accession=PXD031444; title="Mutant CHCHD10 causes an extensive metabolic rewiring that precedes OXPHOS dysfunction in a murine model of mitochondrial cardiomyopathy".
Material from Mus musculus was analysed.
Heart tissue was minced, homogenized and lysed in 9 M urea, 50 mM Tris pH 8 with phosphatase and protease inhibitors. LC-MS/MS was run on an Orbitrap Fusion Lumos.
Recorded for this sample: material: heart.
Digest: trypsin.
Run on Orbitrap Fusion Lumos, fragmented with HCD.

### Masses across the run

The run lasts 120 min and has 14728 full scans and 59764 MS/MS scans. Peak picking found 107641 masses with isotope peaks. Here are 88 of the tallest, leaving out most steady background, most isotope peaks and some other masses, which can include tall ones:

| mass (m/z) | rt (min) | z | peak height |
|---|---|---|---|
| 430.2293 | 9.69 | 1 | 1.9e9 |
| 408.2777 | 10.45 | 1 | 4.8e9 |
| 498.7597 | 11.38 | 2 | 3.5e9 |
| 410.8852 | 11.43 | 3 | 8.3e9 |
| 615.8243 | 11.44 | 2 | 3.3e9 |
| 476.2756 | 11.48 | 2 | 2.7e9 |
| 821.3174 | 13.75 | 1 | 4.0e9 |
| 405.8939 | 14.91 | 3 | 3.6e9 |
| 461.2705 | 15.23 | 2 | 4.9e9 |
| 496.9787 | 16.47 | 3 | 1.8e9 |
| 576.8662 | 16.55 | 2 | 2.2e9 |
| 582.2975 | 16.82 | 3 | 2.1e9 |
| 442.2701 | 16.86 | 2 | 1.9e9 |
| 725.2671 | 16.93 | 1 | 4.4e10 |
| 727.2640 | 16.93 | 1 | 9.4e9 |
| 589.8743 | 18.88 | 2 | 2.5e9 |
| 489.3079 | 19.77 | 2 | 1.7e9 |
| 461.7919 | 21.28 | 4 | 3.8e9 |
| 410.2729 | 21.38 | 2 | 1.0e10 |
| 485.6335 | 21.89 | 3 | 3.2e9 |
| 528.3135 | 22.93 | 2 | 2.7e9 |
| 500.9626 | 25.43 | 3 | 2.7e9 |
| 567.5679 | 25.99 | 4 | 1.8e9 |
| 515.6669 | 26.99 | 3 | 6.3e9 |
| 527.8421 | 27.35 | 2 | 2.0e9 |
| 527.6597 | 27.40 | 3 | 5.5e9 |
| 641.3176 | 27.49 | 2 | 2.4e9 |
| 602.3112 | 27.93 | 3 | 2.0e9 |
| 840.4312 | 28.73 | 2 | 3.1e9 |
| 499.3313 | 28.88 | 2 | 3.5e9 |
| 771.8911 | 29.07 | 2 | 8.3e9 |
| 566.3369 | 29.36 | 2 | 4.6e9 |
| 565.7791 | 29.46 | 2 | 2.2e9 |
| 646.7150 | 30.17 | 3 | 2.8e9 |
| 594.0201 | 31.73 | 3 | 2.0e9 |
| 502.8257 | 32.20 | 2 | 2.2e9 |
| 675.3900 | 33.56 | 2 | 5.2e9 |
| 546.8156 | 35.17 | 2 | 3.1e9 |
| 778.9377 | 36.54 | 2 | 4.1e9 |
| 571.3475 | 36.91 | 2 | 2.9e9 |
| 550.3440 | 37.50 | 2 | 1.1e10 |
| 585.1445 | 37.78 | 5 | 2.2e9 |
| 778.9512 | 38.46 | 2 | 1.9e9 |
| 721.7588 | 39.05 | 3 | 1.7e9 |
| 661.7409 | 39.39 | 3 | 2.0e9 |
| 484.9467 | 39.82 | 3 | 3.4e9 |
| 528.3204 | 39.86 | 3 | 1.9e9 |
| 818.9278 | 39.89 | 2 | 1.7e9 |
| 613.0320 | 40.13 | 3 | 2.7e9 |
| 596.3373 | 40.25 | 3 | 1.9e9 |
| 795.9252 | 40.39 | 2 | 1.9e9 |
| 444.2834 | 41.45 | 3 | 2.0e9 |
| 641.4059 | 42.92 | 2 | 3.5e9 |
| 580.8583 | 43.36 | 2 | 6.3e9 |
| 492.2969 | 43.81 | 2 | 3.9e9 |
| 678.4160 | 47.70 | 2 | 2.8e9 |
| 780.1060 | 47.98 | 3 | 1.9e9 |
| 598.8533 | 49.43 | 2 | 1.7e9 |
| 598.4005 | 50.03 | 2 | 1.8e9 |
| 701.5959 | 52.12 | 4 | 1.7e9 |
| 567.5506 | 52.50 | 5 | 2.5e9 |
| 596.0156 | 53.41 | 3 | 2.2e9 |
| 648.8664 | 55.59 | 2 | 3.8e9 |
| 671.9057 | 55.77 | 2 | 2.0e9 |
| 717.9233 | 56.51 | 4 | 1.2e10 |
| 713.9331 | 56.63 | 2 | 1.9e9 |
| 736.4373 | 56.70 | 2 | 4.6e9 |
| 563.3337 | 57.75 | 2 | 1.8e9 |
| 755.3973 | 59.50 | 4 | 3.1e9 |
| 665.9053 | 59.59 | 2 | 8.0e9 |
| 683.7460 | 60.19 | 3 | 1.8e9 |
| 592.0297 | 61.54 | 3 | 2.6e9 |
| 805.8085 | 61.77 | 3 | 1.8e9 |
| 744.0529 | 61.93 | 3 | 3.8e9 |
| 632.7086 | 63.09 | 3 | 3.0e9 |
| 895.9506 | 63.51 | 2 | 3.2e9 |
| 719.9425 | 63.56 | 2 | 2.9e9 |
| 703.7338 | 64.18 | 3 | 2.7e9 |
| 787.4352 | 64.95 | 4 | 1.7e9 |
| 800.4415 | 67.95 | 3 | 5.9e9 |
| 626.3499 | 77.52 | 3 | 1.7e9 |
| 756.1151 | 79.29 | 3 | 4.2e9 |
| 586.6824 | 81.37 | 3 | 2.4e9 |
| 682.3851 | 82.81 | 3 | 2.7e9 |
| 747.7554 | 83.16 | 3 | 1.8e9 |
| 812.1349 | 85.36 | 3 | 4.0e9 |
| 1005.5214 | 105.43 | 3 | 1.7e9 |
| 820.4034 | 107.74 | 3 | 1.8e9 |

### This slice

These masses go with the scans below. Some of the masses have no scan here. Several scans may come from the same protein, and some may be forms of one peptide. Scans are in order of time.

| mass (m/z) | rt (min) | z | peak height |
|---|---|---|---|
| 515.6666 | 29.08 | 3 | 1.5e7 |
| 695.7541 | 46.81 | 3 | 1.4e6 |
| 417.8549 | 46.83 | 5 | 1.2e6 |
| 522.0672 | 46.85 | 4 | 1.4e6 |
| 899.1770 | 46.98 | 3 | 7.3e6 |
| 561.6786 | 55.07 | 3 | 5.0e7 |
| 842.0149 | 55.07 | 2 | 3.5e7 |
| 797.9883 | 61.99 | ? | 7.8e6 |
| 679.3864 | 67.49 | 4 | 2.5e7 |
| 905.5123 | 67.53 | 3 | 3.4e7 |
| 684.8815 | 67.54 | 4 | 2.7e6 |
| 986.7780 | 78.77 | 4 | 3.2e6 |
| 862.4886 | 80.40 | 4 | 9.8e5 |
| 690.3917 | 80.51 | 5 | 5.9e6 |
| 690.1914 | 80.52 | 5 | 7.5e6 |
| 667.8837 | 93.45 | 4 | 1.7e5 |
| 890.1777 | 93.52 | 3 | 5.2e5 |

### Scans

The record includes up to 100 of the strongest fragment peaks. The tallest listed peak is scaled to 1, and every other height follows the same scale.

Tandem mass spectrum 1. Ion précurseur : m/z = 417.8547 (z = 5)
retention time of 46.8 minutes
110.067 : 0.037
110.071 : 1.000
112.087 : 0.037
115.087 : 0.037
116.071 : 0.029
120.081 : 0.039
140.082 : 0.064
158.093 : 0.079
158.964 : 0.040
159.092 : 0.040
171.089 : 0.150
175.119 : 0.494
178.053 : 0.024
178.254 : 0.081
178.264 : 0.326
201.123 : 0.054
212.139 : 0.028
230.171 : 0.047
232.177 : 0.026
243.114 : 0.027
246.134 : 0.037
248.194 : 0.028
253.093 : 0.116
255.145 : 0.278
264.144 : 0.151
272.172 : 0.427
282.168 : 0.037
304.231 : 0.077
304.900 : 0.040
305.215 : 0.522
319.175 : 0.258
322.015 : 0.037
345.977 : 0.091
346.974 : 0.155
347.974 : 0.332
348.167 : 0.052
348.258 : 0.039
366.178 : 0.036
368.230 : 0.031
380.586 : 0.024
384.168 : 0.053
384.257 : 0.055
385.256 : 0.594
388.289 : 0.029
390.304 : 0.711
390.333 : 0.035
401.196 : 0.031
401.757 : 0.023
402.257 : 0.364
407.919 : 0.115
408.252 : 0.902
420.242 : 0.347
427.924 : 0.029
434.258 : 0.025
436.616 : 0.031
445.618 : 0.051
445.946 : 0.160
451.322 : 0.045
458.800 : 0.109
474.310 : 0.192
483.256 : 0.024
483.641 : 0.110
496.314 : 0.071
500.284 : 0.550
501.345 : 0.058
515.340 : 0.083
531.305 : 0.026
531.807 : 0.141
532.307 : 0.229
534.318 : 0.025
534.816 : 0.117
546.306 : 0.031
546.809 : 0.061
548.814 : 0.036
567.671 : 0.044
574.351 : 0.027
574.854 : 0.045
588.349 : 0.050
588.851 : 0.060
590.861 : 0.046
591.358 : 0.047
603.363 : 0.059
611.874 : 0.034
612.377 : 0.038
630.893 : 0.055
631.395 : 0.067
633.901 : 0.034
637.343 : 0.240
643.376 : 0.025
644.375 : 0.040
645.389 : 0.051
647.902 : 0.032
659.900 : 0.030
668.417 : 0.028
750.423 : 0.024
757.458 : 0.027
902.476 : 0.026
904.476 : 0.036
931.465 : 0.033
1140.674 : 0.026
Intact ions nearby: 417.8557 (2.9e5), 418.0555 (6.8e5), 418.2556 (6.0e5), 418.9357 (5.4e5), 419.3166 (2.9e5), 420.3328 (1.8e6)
Ranking:
#1 (+304.21)-DK(+304.21)RVDLIHDLPR - 0.99
Annotation: 175.119 (y1 +R), 272.172 (y2 +P), 385.256 (y3 +L), 500.284 (y4 +D), 637.343 (y5 +H), 319.175 (y5²⁺), 750.423 (y6 +I), 420.242 (b1 +(+304.21)-D), 611.874 (b5²⁺), 408.252 (b5³⁺), 668.417 (b6²⁺ +L), 445.946 (b6³⁺), 483.641 (b7³⁺ +I), 567.671 (b9³⁺ +HD), 158.093 (y1-NH3), 255.145 (y2-NH3), 368.230 (y3-NH3), 483.256 (y4-NH3), 496.314 (b3-NH3²⁺), 603.363 (b5-NH3²⁺), 659.900 (b6-NH3²⁺), 253.093 (internal HD), 366.178 (internal IHD), 110.071 (imm H), 112.087 (imm R-NH3), 305.215 (cleaved tag), 612.377 (b5²⁺ M+1)

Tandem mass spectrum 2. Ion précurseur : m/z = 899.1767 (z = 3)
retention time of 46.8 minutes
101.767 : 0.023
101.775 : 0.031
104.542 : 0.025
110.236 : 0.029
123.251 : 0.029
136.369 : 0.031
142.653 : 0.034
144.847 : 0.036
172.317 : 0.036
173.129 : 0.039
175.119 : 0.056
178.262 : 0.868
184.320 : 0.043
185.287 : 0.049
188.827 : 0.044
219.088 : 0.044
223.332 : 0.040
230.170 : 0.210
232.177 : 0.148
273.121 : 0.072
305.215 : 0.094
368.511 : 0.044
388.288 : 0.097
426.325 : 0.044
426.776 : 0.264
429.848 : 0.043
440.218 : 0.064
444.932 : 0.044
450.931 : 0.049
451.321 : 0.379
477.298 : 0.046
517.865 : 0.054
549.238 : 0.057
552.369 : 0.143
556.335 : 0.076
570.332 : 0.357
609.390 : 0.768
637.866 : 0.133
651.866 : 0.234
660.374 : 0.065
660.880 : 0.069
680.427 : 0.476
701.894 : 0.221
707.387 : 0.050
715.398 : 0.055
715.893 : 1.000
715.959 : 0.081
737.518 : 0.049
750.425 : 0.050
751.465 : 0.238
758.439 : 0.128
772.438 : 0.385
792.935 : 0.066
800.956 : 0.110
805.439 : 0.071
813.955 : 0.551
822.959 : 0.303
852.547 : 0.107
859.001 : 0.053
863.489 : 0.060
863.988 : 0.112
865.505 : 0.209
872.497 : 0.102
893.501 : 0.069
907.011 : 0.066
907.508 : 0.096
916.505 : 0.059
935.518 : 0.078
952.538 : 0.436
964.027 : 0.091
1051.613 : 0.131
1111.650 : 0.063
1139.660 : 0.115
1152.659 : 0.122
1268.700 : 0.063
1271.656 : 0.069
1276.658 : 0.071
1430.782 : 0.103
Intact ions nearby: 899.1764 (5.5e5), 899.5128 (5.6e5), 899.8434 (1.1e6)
Ranking:
#1 (+304.21)-K(+304.21)DTGEYQLTVSNAAGTK(+304.21) - 0.99
Annotation: 451.321 (y1 +K(+304.21)), 552.369 (y2 +T), 609.390 (y3 +G), 680.427 (y4 +A), 751.465 (y5 +A), 865.505 (y6 +N), 952.538 (y7 +S), 1051.613 (y8 +V), 1152.659 (y9 +T), 737.518 (b1 +(+304.21)-K(+304.21)), 852.547 (b2 +D), 426.776 (b2²⁺), 477.298 (b3²⁺ +T), 1139.660 (b5 +GE), 570.332 (b5²⁺), 651.866 (b6²⁺ +Y), 1430.782 (b7 +Q), 715.893 (b7²⁺), 772.438 (b8²⁺ +L), 822.959 (b9²⁺ +T), 872.497 (b10²⁺ +V), 935.518 (y7-NH3), 707.387 (b7-NH3²⁺), 813.955 (b9-H2O²⁺), 863.489 (b10-H2O²⁺), 863.988 (b10-NH3²⁺), 907.011 (b11-H2O²⁺), 964.027 (b12-H2O²⁺), 893.501 (parent-NH3³⁺), 273.121 (internal SNA), 305.215 (cleaved tag), 907.508 (b11-H2O²⁺ M+1)

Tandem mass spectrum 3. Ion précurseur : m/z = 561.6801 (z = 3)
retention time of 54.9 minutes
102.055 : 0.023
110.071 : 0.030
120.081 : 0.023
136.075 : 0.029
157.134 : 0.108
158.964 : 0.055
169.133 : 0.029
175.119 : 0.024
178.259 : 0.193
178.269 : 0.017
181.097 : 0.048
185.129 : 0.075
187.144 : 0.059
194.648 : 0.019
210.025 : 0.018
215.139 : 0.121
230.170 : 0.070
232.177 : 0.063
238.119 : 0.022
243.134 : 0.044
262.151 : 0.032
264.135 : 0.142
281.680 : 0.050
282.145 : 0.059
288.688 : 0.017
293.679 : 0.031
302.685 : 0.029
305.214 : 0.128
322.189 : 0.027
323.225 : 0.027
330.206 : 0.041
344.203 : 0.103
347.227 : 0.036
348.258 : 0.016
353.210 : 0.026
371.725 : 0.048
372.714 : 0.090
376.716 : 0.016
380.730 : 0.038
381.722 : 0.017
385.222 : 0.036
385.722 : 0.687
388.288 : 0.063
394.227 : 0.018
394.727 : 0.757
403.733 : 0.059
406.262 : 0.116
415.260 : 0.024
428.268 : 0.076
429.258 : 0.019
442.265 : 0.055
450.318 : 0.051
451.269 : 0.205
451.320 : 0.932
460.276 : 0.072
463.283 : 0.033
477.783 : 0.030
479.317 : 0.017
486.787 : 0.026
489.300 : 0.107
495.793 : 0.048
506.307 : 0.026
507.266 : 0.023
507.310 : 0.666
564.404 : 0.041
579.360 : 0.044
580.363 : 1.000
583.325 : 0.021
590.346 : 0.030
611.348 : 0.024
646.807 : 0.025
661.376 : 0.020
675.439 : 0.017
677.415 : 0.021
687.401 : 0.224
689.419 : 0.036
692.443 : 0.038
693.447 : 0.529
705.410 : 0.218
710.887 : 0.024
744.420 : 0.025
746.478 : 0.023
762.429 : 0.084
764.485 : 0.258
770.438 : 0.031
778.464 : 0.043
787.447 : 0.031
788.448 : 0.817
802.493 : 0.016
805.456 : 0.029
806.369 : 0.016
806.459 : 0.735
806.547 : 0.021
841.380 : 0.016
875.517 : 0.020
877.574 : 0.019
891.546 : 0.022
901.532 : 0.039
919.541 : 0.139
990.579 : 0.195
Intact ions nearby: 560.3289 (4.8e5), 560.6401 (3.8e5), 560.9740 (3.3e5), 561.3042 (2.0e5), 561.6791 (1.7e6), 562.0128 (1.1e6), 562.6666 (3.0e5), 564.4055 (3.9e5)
Ranking:
#1 (+304.21)-TTPTTLALEK(+304.21) - 0.99
Annotation: 451.320 (y1 +K(+304.21)), 580.363 (y2 +E), 693.447 (y3 +L), 347.227 (y3²⁺), 764.485 (y4 +A), 877.574 (y5 +L), 406.262 (b1 +(+304.21)-T), 507.310 (b2 +T), 705.410 (b4 +PT), 806.459 (b5 +T), 919.541 (b6 +L), 990.579 (b7 +A), 281.680 (y2-H2O²⁺), 675.439 (y3-H2O), 746.478 (y4-H2O), 489.300 (b2-H2O), 687.401 (b4-H2O), 788.448 (b5-H2O), 901.532 (b6-H2O), 479.317 (a2), 677.415 (a4), 778.464 (a5), 891.546 (a6), 157.134 (internal LA-CO), 185.129 (internal LA), 187.144 (internal TL-CO), 215.139 (internal TL), 243.134 (internal LE), 102.055 (imm E), 305.214 (cleaved tag)

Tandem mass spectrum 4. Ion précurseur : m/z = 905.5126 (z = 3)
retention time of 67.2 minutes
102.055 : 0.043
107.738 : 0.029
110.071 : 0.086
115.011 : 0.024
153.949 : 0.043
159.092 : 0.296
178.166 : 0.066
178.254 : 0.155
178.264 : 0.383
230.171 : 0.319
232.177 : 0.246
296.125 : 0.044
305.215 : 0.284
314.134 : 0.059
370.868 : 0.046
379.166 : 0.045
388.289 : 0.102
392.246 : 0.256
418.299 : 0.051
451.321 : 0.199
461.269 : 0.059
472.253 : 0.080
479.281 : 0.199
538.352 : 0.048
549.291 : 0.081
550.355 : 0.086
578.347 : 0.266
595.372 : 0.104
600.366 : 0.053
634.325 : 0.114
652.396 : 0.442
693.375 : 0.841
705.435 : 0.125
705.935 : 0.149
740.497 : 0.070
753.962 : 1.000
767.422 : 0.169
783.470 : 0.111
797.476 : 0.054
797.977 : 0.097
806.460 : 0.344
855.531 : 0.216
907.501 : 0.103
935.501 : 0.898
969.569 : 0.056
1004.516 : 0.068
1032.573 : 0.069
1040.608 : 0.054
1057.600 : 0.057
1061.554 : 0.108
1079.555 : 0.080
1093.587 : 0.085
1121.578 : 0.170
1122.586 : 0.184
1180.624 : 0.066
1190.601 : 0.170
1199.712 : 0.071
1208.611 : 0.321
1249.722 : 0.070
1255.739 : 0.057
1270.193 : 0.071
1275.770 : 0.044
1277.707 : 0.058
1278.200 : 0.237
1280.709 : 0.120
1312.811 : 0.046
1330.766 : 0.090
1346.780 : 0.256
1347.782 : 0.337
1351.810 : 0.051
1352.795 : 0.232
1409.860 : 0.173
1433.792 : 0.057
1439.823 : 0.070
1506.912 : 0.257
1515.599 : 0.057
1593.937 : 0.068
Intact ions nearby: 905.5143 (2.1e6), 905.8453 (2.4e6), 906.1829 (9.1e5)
Ranking:
#1 (+304.21)-SSVDLEWSPPLK(+304.21)DGGSK(+304.21) - 0.99
Annotation: 451.321 (y1 +K(+304.21)), 538.352 (y2 +S), 595.372 (y3 +G), 652.396 (y4 +G), 767.422 (y5 +D), 600.366 (y6²⁺ +K(+304.21)), 1312.811 (y7 +L), 1409.860 (y8 +P), 705.435 (y8²⁺), 1506.912 (y9 +P), 753.962 (y9²⁺), 1593.937 (y10 +S), 797.476 (y10²⁺), 392.246 (b1 +(+304.21)-S), 479.281 (b2 +S), 578.347 (b3 +V), 693.375 (b4 +D), 806.460 (b5 +L), 935.501 (b6 +E), 1121.578 (b7 +W), 1208.611 (b8 +S), 461.269 (b2-H2O), 1190.601 (b8-H2O), 550.355 (a3), 907.501 (a6), 1093.587 (a7), 1180.624 (a8), 740.497 (internal PPLK(+304.21)), 855.531 (internal PPLK(+304.21)D), 102.055 (imm E), 159.092 (imm W), 305.215 (cleaved tag), 705.935 (y8²⁺ M+1), 797.977 (y10²⁺ M+1), 1122.586 (b7 M+1)

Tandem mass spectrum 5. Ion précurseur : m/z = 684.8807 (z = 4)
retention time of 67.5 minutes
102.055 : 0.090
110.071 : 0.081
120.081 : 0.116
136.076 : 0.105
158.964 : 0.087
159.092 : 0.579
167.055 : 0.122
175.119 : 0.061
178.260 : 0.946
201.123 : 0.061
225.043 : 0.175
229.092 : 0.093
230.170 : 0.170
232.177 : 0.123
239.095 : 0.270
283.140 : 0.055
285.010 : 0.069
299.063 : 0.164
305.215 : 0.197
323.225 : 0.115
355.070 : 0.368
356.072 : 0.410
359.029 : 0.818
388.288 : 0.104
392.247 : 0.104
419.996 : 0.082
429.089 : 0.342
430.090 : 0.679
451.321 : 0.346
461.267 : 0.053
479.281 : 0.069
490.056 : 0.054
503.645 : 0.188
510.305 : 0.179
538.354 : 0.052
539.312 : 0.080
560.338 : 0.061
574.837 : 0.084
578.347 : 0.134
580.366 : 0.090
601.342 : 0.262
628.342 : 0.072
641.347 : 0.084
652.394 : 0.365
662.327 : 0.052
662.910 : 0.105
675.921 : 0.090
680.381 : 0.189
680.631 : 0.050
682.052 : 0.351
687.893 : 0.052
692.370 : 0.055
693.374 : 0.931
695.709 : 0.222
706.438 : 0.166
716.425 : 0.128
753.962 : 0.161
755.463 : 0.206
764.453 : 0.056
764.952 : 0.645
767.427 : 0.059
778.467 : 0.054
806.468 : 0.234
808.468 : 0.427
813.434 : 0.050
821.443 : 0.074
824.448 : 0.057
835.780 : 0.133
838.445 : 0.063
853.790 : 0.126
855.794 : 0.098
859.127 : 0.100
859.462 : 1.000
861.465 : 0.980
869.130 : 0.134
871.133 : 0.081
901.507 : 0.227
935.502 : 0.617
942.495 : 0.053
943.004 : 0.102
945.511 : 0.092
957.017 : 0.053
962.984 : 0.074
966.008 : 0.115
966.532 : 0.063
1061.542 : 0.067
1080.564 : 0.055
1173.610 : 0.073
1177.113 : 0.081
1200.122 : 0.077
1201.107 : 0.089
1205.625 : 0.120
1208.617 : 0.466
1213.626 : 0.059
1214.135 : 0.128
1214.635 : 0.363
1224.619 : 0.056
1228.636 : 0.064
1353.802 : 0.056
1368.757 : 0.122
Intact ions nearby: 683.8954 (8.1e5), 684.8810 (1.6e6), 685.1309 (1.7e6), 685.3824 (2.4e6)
Relative to scan 4, the neutral mass is about 21.98 Da heavier. Shared peaks include that scan's b2, b3, b4, b6, b8, y1, y2 and y4. Moved by the same mass, divided by the ion's charge: scan 4's y8²⁺ to 716.425, y9²⁺ to 764.952, y10²⁺ to 808.468.
Ranking:
#1 (+304.21)-SSVDLEWSPPLK(+304.21)DGGSK(+304.21) plus a sodium ion in place of a proton (+21.982 Da), site not determined - 0.90
Annotation: 451.321 (y1 +K(+304.21)), 538.354 (y2 +S), 652.394 (y4 +GG), 716.425 (y8²⁺), 764.952 (y9²⁺ +P), 510.305 (y9³⁺), 808.468 (y10²⁺ +S), 539.312 (y10³⁺), 901.507 (y11²⁺ +W), 601.342 (y11³⁺), 682.052 (y13³⁺ +LE), 392.247 (b1 +(+304.21)-S), 479.281 (b2 +S), 578.347 (b3 +V), 693.374 (b4 +D), 935.502 (b6 +LE), 1208.617 (b8 +WS), 957.017 (y12-H2O²⁺), 461.267 (b2-H2O), 560.338 (b3-H2O), 680.381 (parent-H2O⁴⁺), 680.631 (parent-NH3⁴⁺), 1368.757 (parent²⁺), 102.055 (imm E), 159.092 (imm W), 305.215 (cleaved tag)

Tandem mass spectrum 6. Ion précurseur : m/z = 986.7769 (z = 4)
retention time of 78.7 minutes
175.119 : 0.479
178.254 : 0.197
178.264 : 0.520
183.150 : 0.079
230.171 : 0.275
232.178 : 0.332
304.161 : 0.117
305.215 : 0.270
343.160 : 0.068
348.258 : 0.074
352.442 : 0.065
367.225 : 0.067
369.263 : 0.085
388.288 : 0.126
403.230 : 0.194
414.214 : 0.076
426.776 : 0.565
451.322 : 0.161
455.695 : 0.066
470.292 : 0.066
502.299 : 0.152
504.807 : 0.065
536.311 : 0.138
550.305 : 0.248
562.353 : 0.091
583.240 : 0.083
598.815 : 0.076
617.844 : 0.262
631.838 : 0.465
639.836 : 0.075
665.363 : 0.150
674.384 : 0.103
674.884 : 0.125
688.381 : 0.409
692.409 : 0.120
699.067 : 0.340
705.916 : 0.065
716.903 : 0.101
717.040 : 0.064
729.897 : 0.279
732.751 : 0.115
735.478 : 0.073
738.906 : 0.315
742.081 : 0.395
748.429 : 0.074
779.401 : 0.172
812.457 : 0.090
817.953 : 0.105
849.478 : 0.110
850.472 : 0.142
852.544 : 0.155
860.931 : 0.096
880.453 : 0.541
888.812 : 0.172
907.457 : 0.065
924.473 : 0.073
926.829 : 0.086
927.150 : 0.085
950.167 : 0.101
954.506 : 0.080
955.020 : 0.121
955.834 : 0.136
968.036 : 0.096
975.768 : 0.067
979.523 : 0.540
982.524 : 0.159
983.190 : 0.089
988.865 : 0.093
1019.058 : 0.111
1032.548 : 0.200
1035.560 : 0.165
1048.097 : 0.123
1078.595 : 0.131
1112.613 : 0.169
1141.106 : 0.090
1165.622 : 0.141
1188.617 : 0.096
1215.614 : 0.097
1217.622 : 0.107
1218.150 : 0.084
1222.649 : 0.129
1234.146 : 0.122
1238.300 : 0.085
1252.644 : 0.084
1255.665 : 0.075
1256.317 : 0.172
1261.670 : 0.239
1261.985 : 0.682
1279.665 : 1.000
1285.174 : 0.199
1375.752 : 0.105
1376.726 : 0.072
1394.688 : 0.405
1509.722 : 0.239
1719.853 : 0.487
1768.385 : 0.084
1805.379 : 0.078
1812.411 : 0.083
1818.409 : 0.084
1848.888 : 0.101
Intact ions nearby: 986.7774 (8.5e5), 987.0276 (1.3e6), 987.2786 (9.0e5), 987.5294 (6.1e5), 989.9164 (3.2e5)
Ranking:
#1 (+304.21)-K(+304.21)DSC(+57.02)YLTWK(+304.21)EPLDDGGSVVTNYVVER with an M+1 precursor - 0.99
Annotation: 175.119 (y1 +R), 304.161 (y2 +E), 403.230 (y3 +V), 502.299 (y4 +V), 665.363 (y5 +Y), 779.401 (y6 +N), 880.453 (y7 +T), 979.523 (y8 +V), 1078.595 (y9 +V), 1165.622 (y10 +S), 1222.649 (y11 +G), 1279.665 (y12 +G), 1394.688 (y13 +D), 1509.722 (y14 +D), 1719.853 (y16 +PL), 1848.888 (y17 +E), 1141.106 (y18²⁺ +K(+304.21)), 1234.146 (y19²⁺ +W), 369.263 (b1²⁺ +(+304.21)-K(+304.21)), 852.544 (b2 +D), 426.776 (b2²⁺), 470.292 (b3²⁺ +S), 550.305 (b4²⁺ +C(+57.02)), 631.838 (b5²⁺ +Y), 1375.752 (b6 +L), 688.381 (b6²⁺), 738.906 (b7²⁺ +T), 1048.097 (b9²⁺ +WK(+304.21)), 699.067 (b9³⁺), 1112.613 (b10²⁺ +E), 742.081 (b10³⁺), 850.472 (b13³⁺ +PLD), 888.812 (b14³⁺ +D), 926.829 (b16³⁺ +GG), 955.834 (b17³⁺ +S), 988.865 (b18³⁺ +V), 729.897 (b7-H2O²⁺), 562.353 (internal K(+304.21)E), 748.429 (internal WK(+304.21)E), 849.478 (internal TWK(+304.21)E), 305.215 (cleaved tag)

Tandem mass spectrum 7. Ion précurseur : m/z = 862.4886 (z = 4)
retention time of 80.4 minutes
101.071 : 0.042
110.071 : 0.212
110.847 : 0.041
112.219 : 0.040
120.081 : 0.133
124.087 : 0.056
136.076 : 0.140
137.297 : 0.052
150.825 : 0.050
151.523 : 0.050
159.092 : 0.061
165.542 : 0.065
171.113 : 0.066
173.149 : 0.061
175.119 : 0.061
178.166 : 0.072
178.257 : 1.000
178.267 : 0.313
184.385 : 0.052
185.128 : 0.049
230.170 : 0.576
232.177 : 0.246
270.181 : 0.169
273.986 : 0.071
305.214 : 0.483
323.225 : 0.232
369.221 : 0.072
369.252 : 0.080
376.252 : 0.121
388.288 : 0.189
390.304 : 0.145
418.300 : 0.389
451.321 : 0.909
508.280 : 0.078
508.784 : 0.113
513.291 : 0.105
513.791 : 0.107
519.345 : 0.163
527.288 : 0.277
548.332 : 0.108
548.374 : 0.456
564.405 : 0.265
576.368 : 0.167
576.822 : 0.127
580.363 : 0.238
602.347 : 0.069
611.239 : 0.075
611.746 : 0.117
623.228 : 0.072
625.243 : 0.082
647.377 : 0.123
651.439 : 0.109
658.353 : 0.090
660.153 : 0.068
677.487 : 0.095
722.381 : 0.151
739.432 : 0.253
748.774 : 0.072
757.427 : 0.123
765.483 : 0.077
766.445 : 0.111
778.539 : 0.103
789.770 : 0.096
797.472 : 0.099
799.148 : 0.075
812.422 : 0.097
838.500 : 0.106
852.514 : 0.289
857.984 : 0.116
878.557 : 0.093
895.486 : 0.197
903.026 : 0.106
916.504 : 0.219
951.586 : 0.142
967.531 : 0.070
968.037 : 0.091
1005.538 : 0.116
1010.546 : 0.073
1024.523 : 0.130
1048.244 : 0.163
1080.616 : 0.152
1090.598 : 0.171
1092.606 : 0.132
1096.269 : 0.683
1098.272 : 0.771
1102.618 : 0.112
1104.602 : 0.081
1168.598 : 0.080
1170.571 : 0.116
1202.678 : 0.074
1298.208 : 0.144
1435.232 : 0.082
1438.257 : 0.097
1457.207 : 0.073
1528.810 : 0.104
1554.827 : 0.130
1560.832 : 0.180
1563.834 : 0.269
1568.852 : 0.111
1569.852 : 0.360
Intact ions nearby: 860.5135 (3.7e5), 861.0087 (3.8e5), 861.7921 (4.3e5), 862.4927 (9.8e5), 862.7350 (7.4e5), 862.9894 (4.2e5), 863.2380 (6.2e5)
Ranking:
#1 (+304.21)-ITGYIVEYK(+304.21)EEGK(+304.21)EEWEK(+304.21) - 0.99
Annotation: 451.321 (y1 +K(+304.21)), 580.363 (y2 +E), 766.445 (y3 +W), 895.486 (y4 +E), 1024.523 (y5 +E), 757.427 (y7²⁺ +GK(+304.21)), 1102.618 (y10²⁺ +K(+304.21)EE), 789.770 (y11³⁺ +Y), 1298.208 (y13²⁺ +VE), 1010.546 (y17³⁺), 418.300 (b1 +(+304.21)-I), 519.345 (b2 +T), 576.368 (b3 +G), 739.432 (b4 +Y), 852.514 (b5 +I), 951.586 (b6 +V), 1080.616 (b7 +E), 838.500 (b9²⁺ +YK(+304.21)), 903.026 (b10²⁺ +E), 967.531 (b11²⁺ +E), 390.304 (a1), 548.374 (a3), 857.984 (parent-H2O⁴⁺), 136.076 (imm Y), 159.092 (imm W), 305.214 (cleaved tag), 968.037 (b11²⁺ M+1)

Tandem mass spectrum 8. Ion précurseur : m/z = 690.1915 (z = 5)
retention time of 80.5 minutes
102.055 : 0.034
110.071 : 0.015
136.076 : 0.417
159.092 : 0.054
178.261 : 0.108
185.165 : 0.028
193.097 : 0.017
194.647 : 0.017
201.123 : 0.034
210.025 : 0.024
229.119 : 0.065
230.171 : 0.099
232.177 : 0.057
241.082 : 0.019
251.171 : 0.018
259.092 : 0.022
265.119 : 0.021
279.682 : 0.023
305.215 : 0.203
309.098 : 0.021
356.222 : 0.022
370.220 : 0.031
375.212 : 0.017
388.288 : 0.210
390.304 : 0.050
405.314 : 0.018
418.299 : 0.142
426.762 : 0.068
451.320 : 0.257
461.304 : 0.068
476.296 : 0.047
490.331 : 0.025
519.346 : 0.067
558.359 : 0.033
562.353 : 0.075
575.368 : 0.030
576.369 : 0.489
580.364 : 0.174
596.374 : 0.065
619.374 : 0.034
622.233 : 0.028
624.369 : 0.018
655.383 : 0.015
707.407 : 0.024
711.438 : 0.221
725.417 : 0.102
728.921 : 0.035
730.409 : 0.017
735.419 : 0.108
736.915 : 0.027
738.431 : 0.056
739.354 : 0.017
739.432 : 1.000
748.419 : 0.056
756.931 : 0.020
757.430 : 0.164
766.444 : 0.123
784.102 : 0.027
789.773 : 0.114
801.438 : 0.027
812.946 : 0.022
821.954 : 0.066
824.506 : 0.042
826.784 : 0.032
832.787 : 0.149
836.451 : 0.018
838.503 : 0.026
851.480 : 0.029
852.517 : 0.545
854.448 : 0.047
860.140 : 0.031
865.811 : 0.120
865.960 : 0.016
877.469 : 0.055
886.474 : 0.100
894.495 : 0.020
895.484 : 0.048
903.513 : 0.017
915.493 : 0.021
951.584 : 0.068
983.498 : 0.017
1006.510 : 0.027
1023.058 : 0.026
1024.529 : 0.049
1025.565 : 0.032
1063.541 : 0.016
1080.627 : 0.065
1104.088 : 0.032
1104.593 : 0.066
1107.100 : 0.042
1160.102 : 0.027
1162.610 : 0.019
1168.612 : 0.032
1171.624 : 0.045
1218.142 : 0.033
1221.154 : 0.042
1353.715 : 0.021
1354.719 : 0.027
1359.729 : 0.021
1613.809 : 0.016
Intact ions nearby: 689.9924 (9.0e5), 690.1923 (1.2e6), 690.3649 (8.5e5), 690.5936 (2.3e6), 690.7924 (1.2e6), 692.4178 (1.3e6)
Same neutral mass as scan 7, at another charge and at about the same time. The peaks in common include scan 7's b9²⁺, y1, y2, y3, y4, y5, y7²⁺ and y11³⁺.
Ranking:
#1 (+304.21)-ITGYIVEYK(+304.21)EEGK(+304.21)EEWEK(+304.21) - 0.99
Annotation: 451.320 (y1 +K(+304.21)), 580.364 (y2 +E), 766.444 (y3 +W), 895.484 (y4 +E), 1024.529 (y5 +E), 728.921 (y6²⁺ +K(+304.21)), 757.430 (y7²⁺ +G), 821.954 (y8²⁺ +E), 886.474 (y9²⁺ +E), 735.419 (y10³⁺ +K(+304.21)), 789.773 (y11³⁺ +Y), 832.787 (y12³⁺ +E), 865.811 (y13³⁺ +V), 903.513 (y14³⁺ +I), 418.299 (b1 +(+304.21)-I), 519.346 (b2 +T), 576.369 (b3 +G), 739.432 (b4 +Y), 852.517 (b5 +I), 951.584 (b6 +V), 1080.627 (b7 +E), 838.503 (b9²⁺ +YK(+304.21)), 851.480 (b14³⁺), 894.495 (b15³⁺ +E), 562.353 (y2-H2O), 375.212 (y3-NH3²⁺), 877.469 (y4-H2O), 1006.510 (y5-H2O), 812.946 (y8-H2O²⁺), 558.359 (b3-H2O), 390.304 (a1), 711.438 (a4), 201.123 (internal VE-CO), 229.119 (internal VE), 241.082 (internal EE-H2O), 259.092 (internal EE), 490.331 (internal GK(+304.21)), 596.374 (internal YK(+304.21)), 619.374 (internal EGK(+304.21)), 707.407 (internal EYK(+304.21)-H2O), 725.417 (internal EYK(+304.21)), 748.419 (internal K(+304.21)EEG), 102.055 (imm E), 136.076 (imm Y), 159.092 (imm W), 305.215 (cleaved tag)

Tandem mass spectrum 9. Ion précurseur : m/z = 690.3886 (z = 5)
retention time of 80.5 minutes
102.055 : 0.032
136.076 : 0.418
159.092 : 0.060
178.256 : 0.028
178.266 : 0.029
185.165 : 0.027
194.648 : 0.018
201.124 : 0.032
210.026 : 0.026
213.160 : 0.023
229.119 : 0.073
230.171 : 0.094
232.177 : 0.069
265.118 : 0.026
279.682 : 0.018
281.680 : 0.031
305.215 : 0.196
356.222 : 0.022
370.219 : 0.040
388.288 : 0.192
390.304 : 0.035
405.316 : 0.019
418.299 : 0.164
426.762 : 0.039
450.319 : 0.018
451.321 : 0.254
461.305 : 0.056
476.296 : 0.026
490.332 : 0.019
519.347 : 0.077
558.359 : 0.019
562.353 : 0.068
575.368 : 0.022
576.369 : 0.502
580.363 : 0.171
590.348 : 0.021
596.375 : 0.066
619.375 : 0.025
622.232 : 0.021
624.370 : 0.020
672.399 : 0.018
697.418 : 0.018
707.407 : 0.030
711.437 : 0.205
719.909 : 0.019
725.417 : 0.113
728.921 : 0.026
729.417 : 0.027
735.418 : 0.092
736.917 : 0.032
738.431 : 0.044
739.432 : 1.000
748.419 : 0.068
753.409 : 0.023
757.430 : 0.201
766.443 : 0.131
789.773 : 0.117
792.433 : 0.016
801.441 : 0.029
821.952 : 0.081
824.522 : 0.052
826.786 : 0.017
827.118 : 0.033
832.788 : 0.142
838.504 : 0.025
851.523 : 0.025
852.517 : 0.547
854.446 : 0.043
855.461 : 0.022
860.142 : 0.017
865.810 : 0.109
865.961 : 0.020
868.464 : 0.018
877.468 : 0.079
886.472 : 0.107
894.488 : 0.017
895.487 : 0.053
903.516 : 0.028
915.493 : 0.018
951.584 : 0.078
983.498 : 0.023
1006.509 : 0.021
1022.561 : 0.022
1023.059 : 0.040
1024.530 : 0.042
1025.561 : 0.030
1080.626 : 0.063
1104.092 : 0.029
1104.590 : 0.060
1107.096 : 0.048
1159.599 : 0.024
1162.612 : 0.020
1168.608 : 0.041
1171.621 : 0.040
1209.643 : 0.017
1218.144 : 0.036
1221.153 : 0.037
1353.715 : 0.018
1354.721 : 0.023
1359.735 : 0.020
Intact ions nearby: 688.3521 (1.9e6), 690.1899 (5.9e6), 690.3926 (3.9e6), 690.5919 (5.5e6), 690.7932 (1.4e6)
Ranking:
#1 (+304.21)-ITGYIVEYK(+304.21)EEGK(+304.21)EEWEK(+304.21) with an M+1 precursor - 0.99
Annotation: 451.321 (y1 +K(+304.21)), 580.363 (y2 +E), 766.443 (y3 +W), 895.487 (y4 +E), 1024.530 (y5 +E), 728.921 (y6²⁺ +K(+304.21)), 757.430 (y7²⁺ +G), 821.952 (y8²⁺ +E), 886.472 (y9²⁺ +E), 735.418 (y10³⁺ +K(+304.21)), 789.773 (y11³⁺ +Y), 832.788 (y12³⁺ +E), 865.810 (y13³⁺ +V), 418.299 (b1 +(+304.21)-I), 519.347 (b2 +T), 576.369 (b3 +G), 739.432 (b4 +Y), 852.517 (b5 +I), 951.584 (b6 +V), 1080.626 (b7 +E), 838.504 (b9²⁺ +YK(+304.21)), 562.353 (y2-H2O), 281.680 (y2-H2O²⁺), 877.468 (y4-H2O), 1006.509 (y5-H2O), 719.909 (y6-H2O²⁺), 558.359 (b3-H2O), 390.304 (a1), 711.437 (a4), 824.522 (a5), 185.165 (internal IV-CO), 201.124 (internal VE-CO), 213.160 (internal IV), 229.119 (internal VE), 490.332 (internal GK(+304.21)), 596.375 (internal YK(+304.21)), 619.375 (internal EGK(+304.21)), 707.407 (internal EYK(+304.21)-H2O), 725.417 (internal EYK(+304.21)), 748.419 (internal K(+304.21)EEG), 102.055 (imm E), 136.076 (imm Y), 159.092 (imm W), 305.215 (cleaved tag), 729.417 (y6²⁺ M+1)

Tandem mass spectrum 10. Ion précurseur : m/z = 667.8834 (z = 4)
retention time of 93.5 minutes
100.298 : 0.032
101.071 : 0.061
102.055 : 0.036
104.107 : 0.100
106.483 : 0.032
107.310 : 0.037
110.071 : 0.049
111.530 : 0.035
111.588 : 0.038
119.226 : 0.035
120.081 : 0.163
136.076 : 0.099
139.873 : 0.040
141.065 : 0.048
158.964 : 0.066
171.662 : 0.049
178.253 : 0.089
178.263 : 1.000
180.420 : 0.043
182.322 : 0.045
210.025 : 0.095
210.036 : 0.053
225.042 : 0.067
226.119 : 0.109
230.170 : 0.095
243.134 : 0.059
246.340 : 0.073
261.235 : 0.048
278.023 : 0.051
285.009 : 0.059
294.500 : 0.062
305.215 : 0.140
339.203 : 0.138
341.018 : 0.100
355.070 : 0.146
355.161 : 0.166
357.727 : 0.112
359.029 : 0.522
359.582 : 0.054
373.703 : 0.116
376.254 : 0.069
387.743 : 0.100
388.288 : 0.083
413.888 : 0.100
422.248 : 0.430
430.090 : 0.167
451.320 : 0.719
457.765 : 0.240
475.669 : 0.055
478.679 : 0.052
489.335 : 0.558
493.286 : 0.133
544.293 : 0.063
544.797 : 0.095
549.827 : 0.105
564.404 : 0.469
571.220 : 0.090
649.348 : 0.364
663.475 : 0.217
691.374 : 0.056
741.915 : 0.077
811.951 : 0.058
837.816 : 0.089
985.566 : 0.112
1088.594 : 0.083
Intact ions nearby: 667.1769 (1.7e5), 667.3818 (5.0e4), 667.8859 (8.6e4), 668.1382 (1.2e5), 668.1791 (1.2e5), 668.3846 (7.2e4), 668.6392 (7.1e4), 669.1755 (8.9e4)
Ranking:
#1 (+304.21)-ALPQEAAIETTAISSSMVIK(+304.21) - 0.90
Annotation: 451.320 (y1 +K(+304.21)), 564.404 (y2 +I), 663.475 (y3 +V), 376.254 (b1 +(+304.21)-A), 489.335 (b2 +L), 985.566 (b7), 339.203 (internal LPQ), 355.161 (internal PQE), 101.071 (imm Q), 102.055 (imm E), 305.215 (cleaved tag)

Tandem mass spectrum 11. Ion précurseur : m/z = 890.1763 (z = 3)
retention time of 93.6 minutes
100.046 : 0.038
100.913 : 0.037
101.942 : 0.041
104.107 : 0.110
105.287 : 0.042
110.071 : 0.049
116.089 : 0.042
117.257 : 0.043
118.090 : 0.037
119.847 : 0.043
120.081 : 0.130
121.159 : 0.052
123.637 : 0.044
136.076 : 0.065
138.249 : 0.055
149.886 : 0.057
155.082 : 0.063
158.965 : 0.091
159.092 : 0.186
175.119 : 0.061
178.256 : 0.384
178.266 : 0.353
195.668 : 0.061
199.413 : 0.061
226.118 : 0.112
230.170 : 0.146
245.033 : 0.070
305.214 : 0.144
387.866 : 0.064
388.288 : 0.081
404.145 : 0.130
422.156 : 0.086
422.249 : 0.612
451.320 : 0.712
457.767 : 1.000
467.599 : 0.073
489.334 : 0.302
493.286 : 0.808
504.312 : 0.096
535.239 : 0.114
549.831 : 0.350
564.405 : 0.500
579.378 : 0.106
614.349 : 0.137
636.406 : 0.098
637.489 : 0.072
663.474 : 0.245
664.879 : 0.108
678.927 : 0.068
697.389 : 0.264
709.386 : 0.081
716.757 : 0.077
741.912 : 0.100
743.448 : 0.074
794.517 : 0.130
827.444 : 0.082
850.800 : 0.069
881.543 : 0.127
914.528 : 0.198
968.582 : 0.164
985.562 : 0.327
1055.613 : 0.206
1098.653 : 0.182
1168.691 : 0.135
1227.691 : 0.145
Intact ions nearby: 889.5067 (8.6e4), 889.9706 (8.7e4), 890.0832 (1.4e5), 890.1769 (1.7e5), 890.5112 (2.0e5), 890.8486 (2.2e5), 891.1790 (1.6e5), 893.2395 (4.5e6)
The same neutral mass as scan 10, in a different charge state and at about the same time. Recurring here: that scan's b2, b7, y1, y2 and y3.
Ranking:
#1 (+304.21)-ALPQEAAIETTAISSSMVIK(+304.21) - 0.99
Annotation: 451.320 (y1 +K(+304.21)), 564.405 (y2 +I), 663.474 (y3 +V), 794.517 (y4 +M), 881.543 (y5 +S), 968.582 (y6 +S), 1055.613 (y7 +S), 1168.691 (y8 +I), 489.334 (b2 +(+304.21)-AL), 914.528 (b6), 985.562 (b7 +A), 1098.653 (b8 +I), 1227.691 (b9 +E), 305.214 (cleaved tag)

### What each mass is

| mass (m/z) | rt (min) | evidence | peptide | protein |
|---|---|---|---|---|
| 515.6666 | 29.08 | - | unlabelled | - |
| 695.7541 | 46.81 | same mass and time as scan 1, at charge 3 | (+304.21)-DK(+304.21)RVDLIHDLPR | Ttn |
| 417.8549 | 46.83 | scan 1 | (+304.21)-DK(+304.21)RVDLIHDLPR | Ttn |
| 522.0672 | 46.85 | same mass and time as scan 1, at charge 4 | (+304.21)-DK(+304.21)RVDLIHDLPR | Ttn |
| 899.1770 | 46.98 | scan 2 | (+304.21)-K(+304.21)DTGEYQLTVSNAAGTK(+304.21) | Ttn |
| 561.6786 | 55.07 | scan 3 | (+304.21)-TTPTTLALEK(+304.21) | Ttn |
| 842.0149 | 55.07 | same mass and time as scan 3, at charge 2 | (+304.21)-TTPTTLALEK(+304.21) | Ttn |
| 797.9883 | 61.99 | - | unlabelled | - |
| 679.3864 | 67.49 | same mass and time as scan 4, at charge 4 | (+304.21)-SSVDLEWSPPLK(+304.21)DGGSK(+304.21) | Ttn |
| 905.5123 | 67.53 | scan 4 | (+304.21)-SSVDLEWSPPLK(+304.21)DGGSK(+304.21) | Ttn |
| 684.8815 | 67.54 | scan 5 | (+304.21)-SSVDLEWSPPLK(+304.21)DGGSK(+304.21) plus a sodium ion in place of a proton (+21.982 Da), site not determined | Ttn |
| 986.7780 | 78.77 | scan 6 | (+304.21)-K(+304.21)DSC(+57.02)YLTWK(+304.21)EPLDDGGSVVTNYVVER with an M+1 precursor | Ttn |
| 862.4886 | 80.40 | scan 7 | (+304.21)-ITGYIVEYK(+304.21)EEGK(+304.21)EEWEK(+304.21) | Ttn |
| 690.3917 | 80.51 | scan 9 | (+304.21)-ITGYIVEYK(+304.21)EEGK(+304.21)EEWEK(+304.21) with an M+1 precursor | Ttn |
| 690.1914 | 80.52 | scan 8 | (+304.21)-ITGYIVEYK(+304.21)EEGK(+304.21)EEWEK(+304.21) | Ttn |
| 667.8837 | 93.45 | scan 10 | (+304.21)-ALPQEAAIETTAISSSMVIK(+304.21) | Ttn |
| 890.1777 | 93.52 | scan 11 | (+304.21)-ALPQEAAIETTAISSSMVIK(+304.21) | Ttn |

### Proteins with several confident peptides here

- Scans 1, 2, 3, 4, 5, 6, 7, 8, 9, 10 and 11: 7 peptides of Titin (Ttn, A2ASS6). These scans cover residues 18224-18258, 18353-18372, 18658-18667, 19112-19137, 19365-19381 and 19741-19752 of its 35213 residues.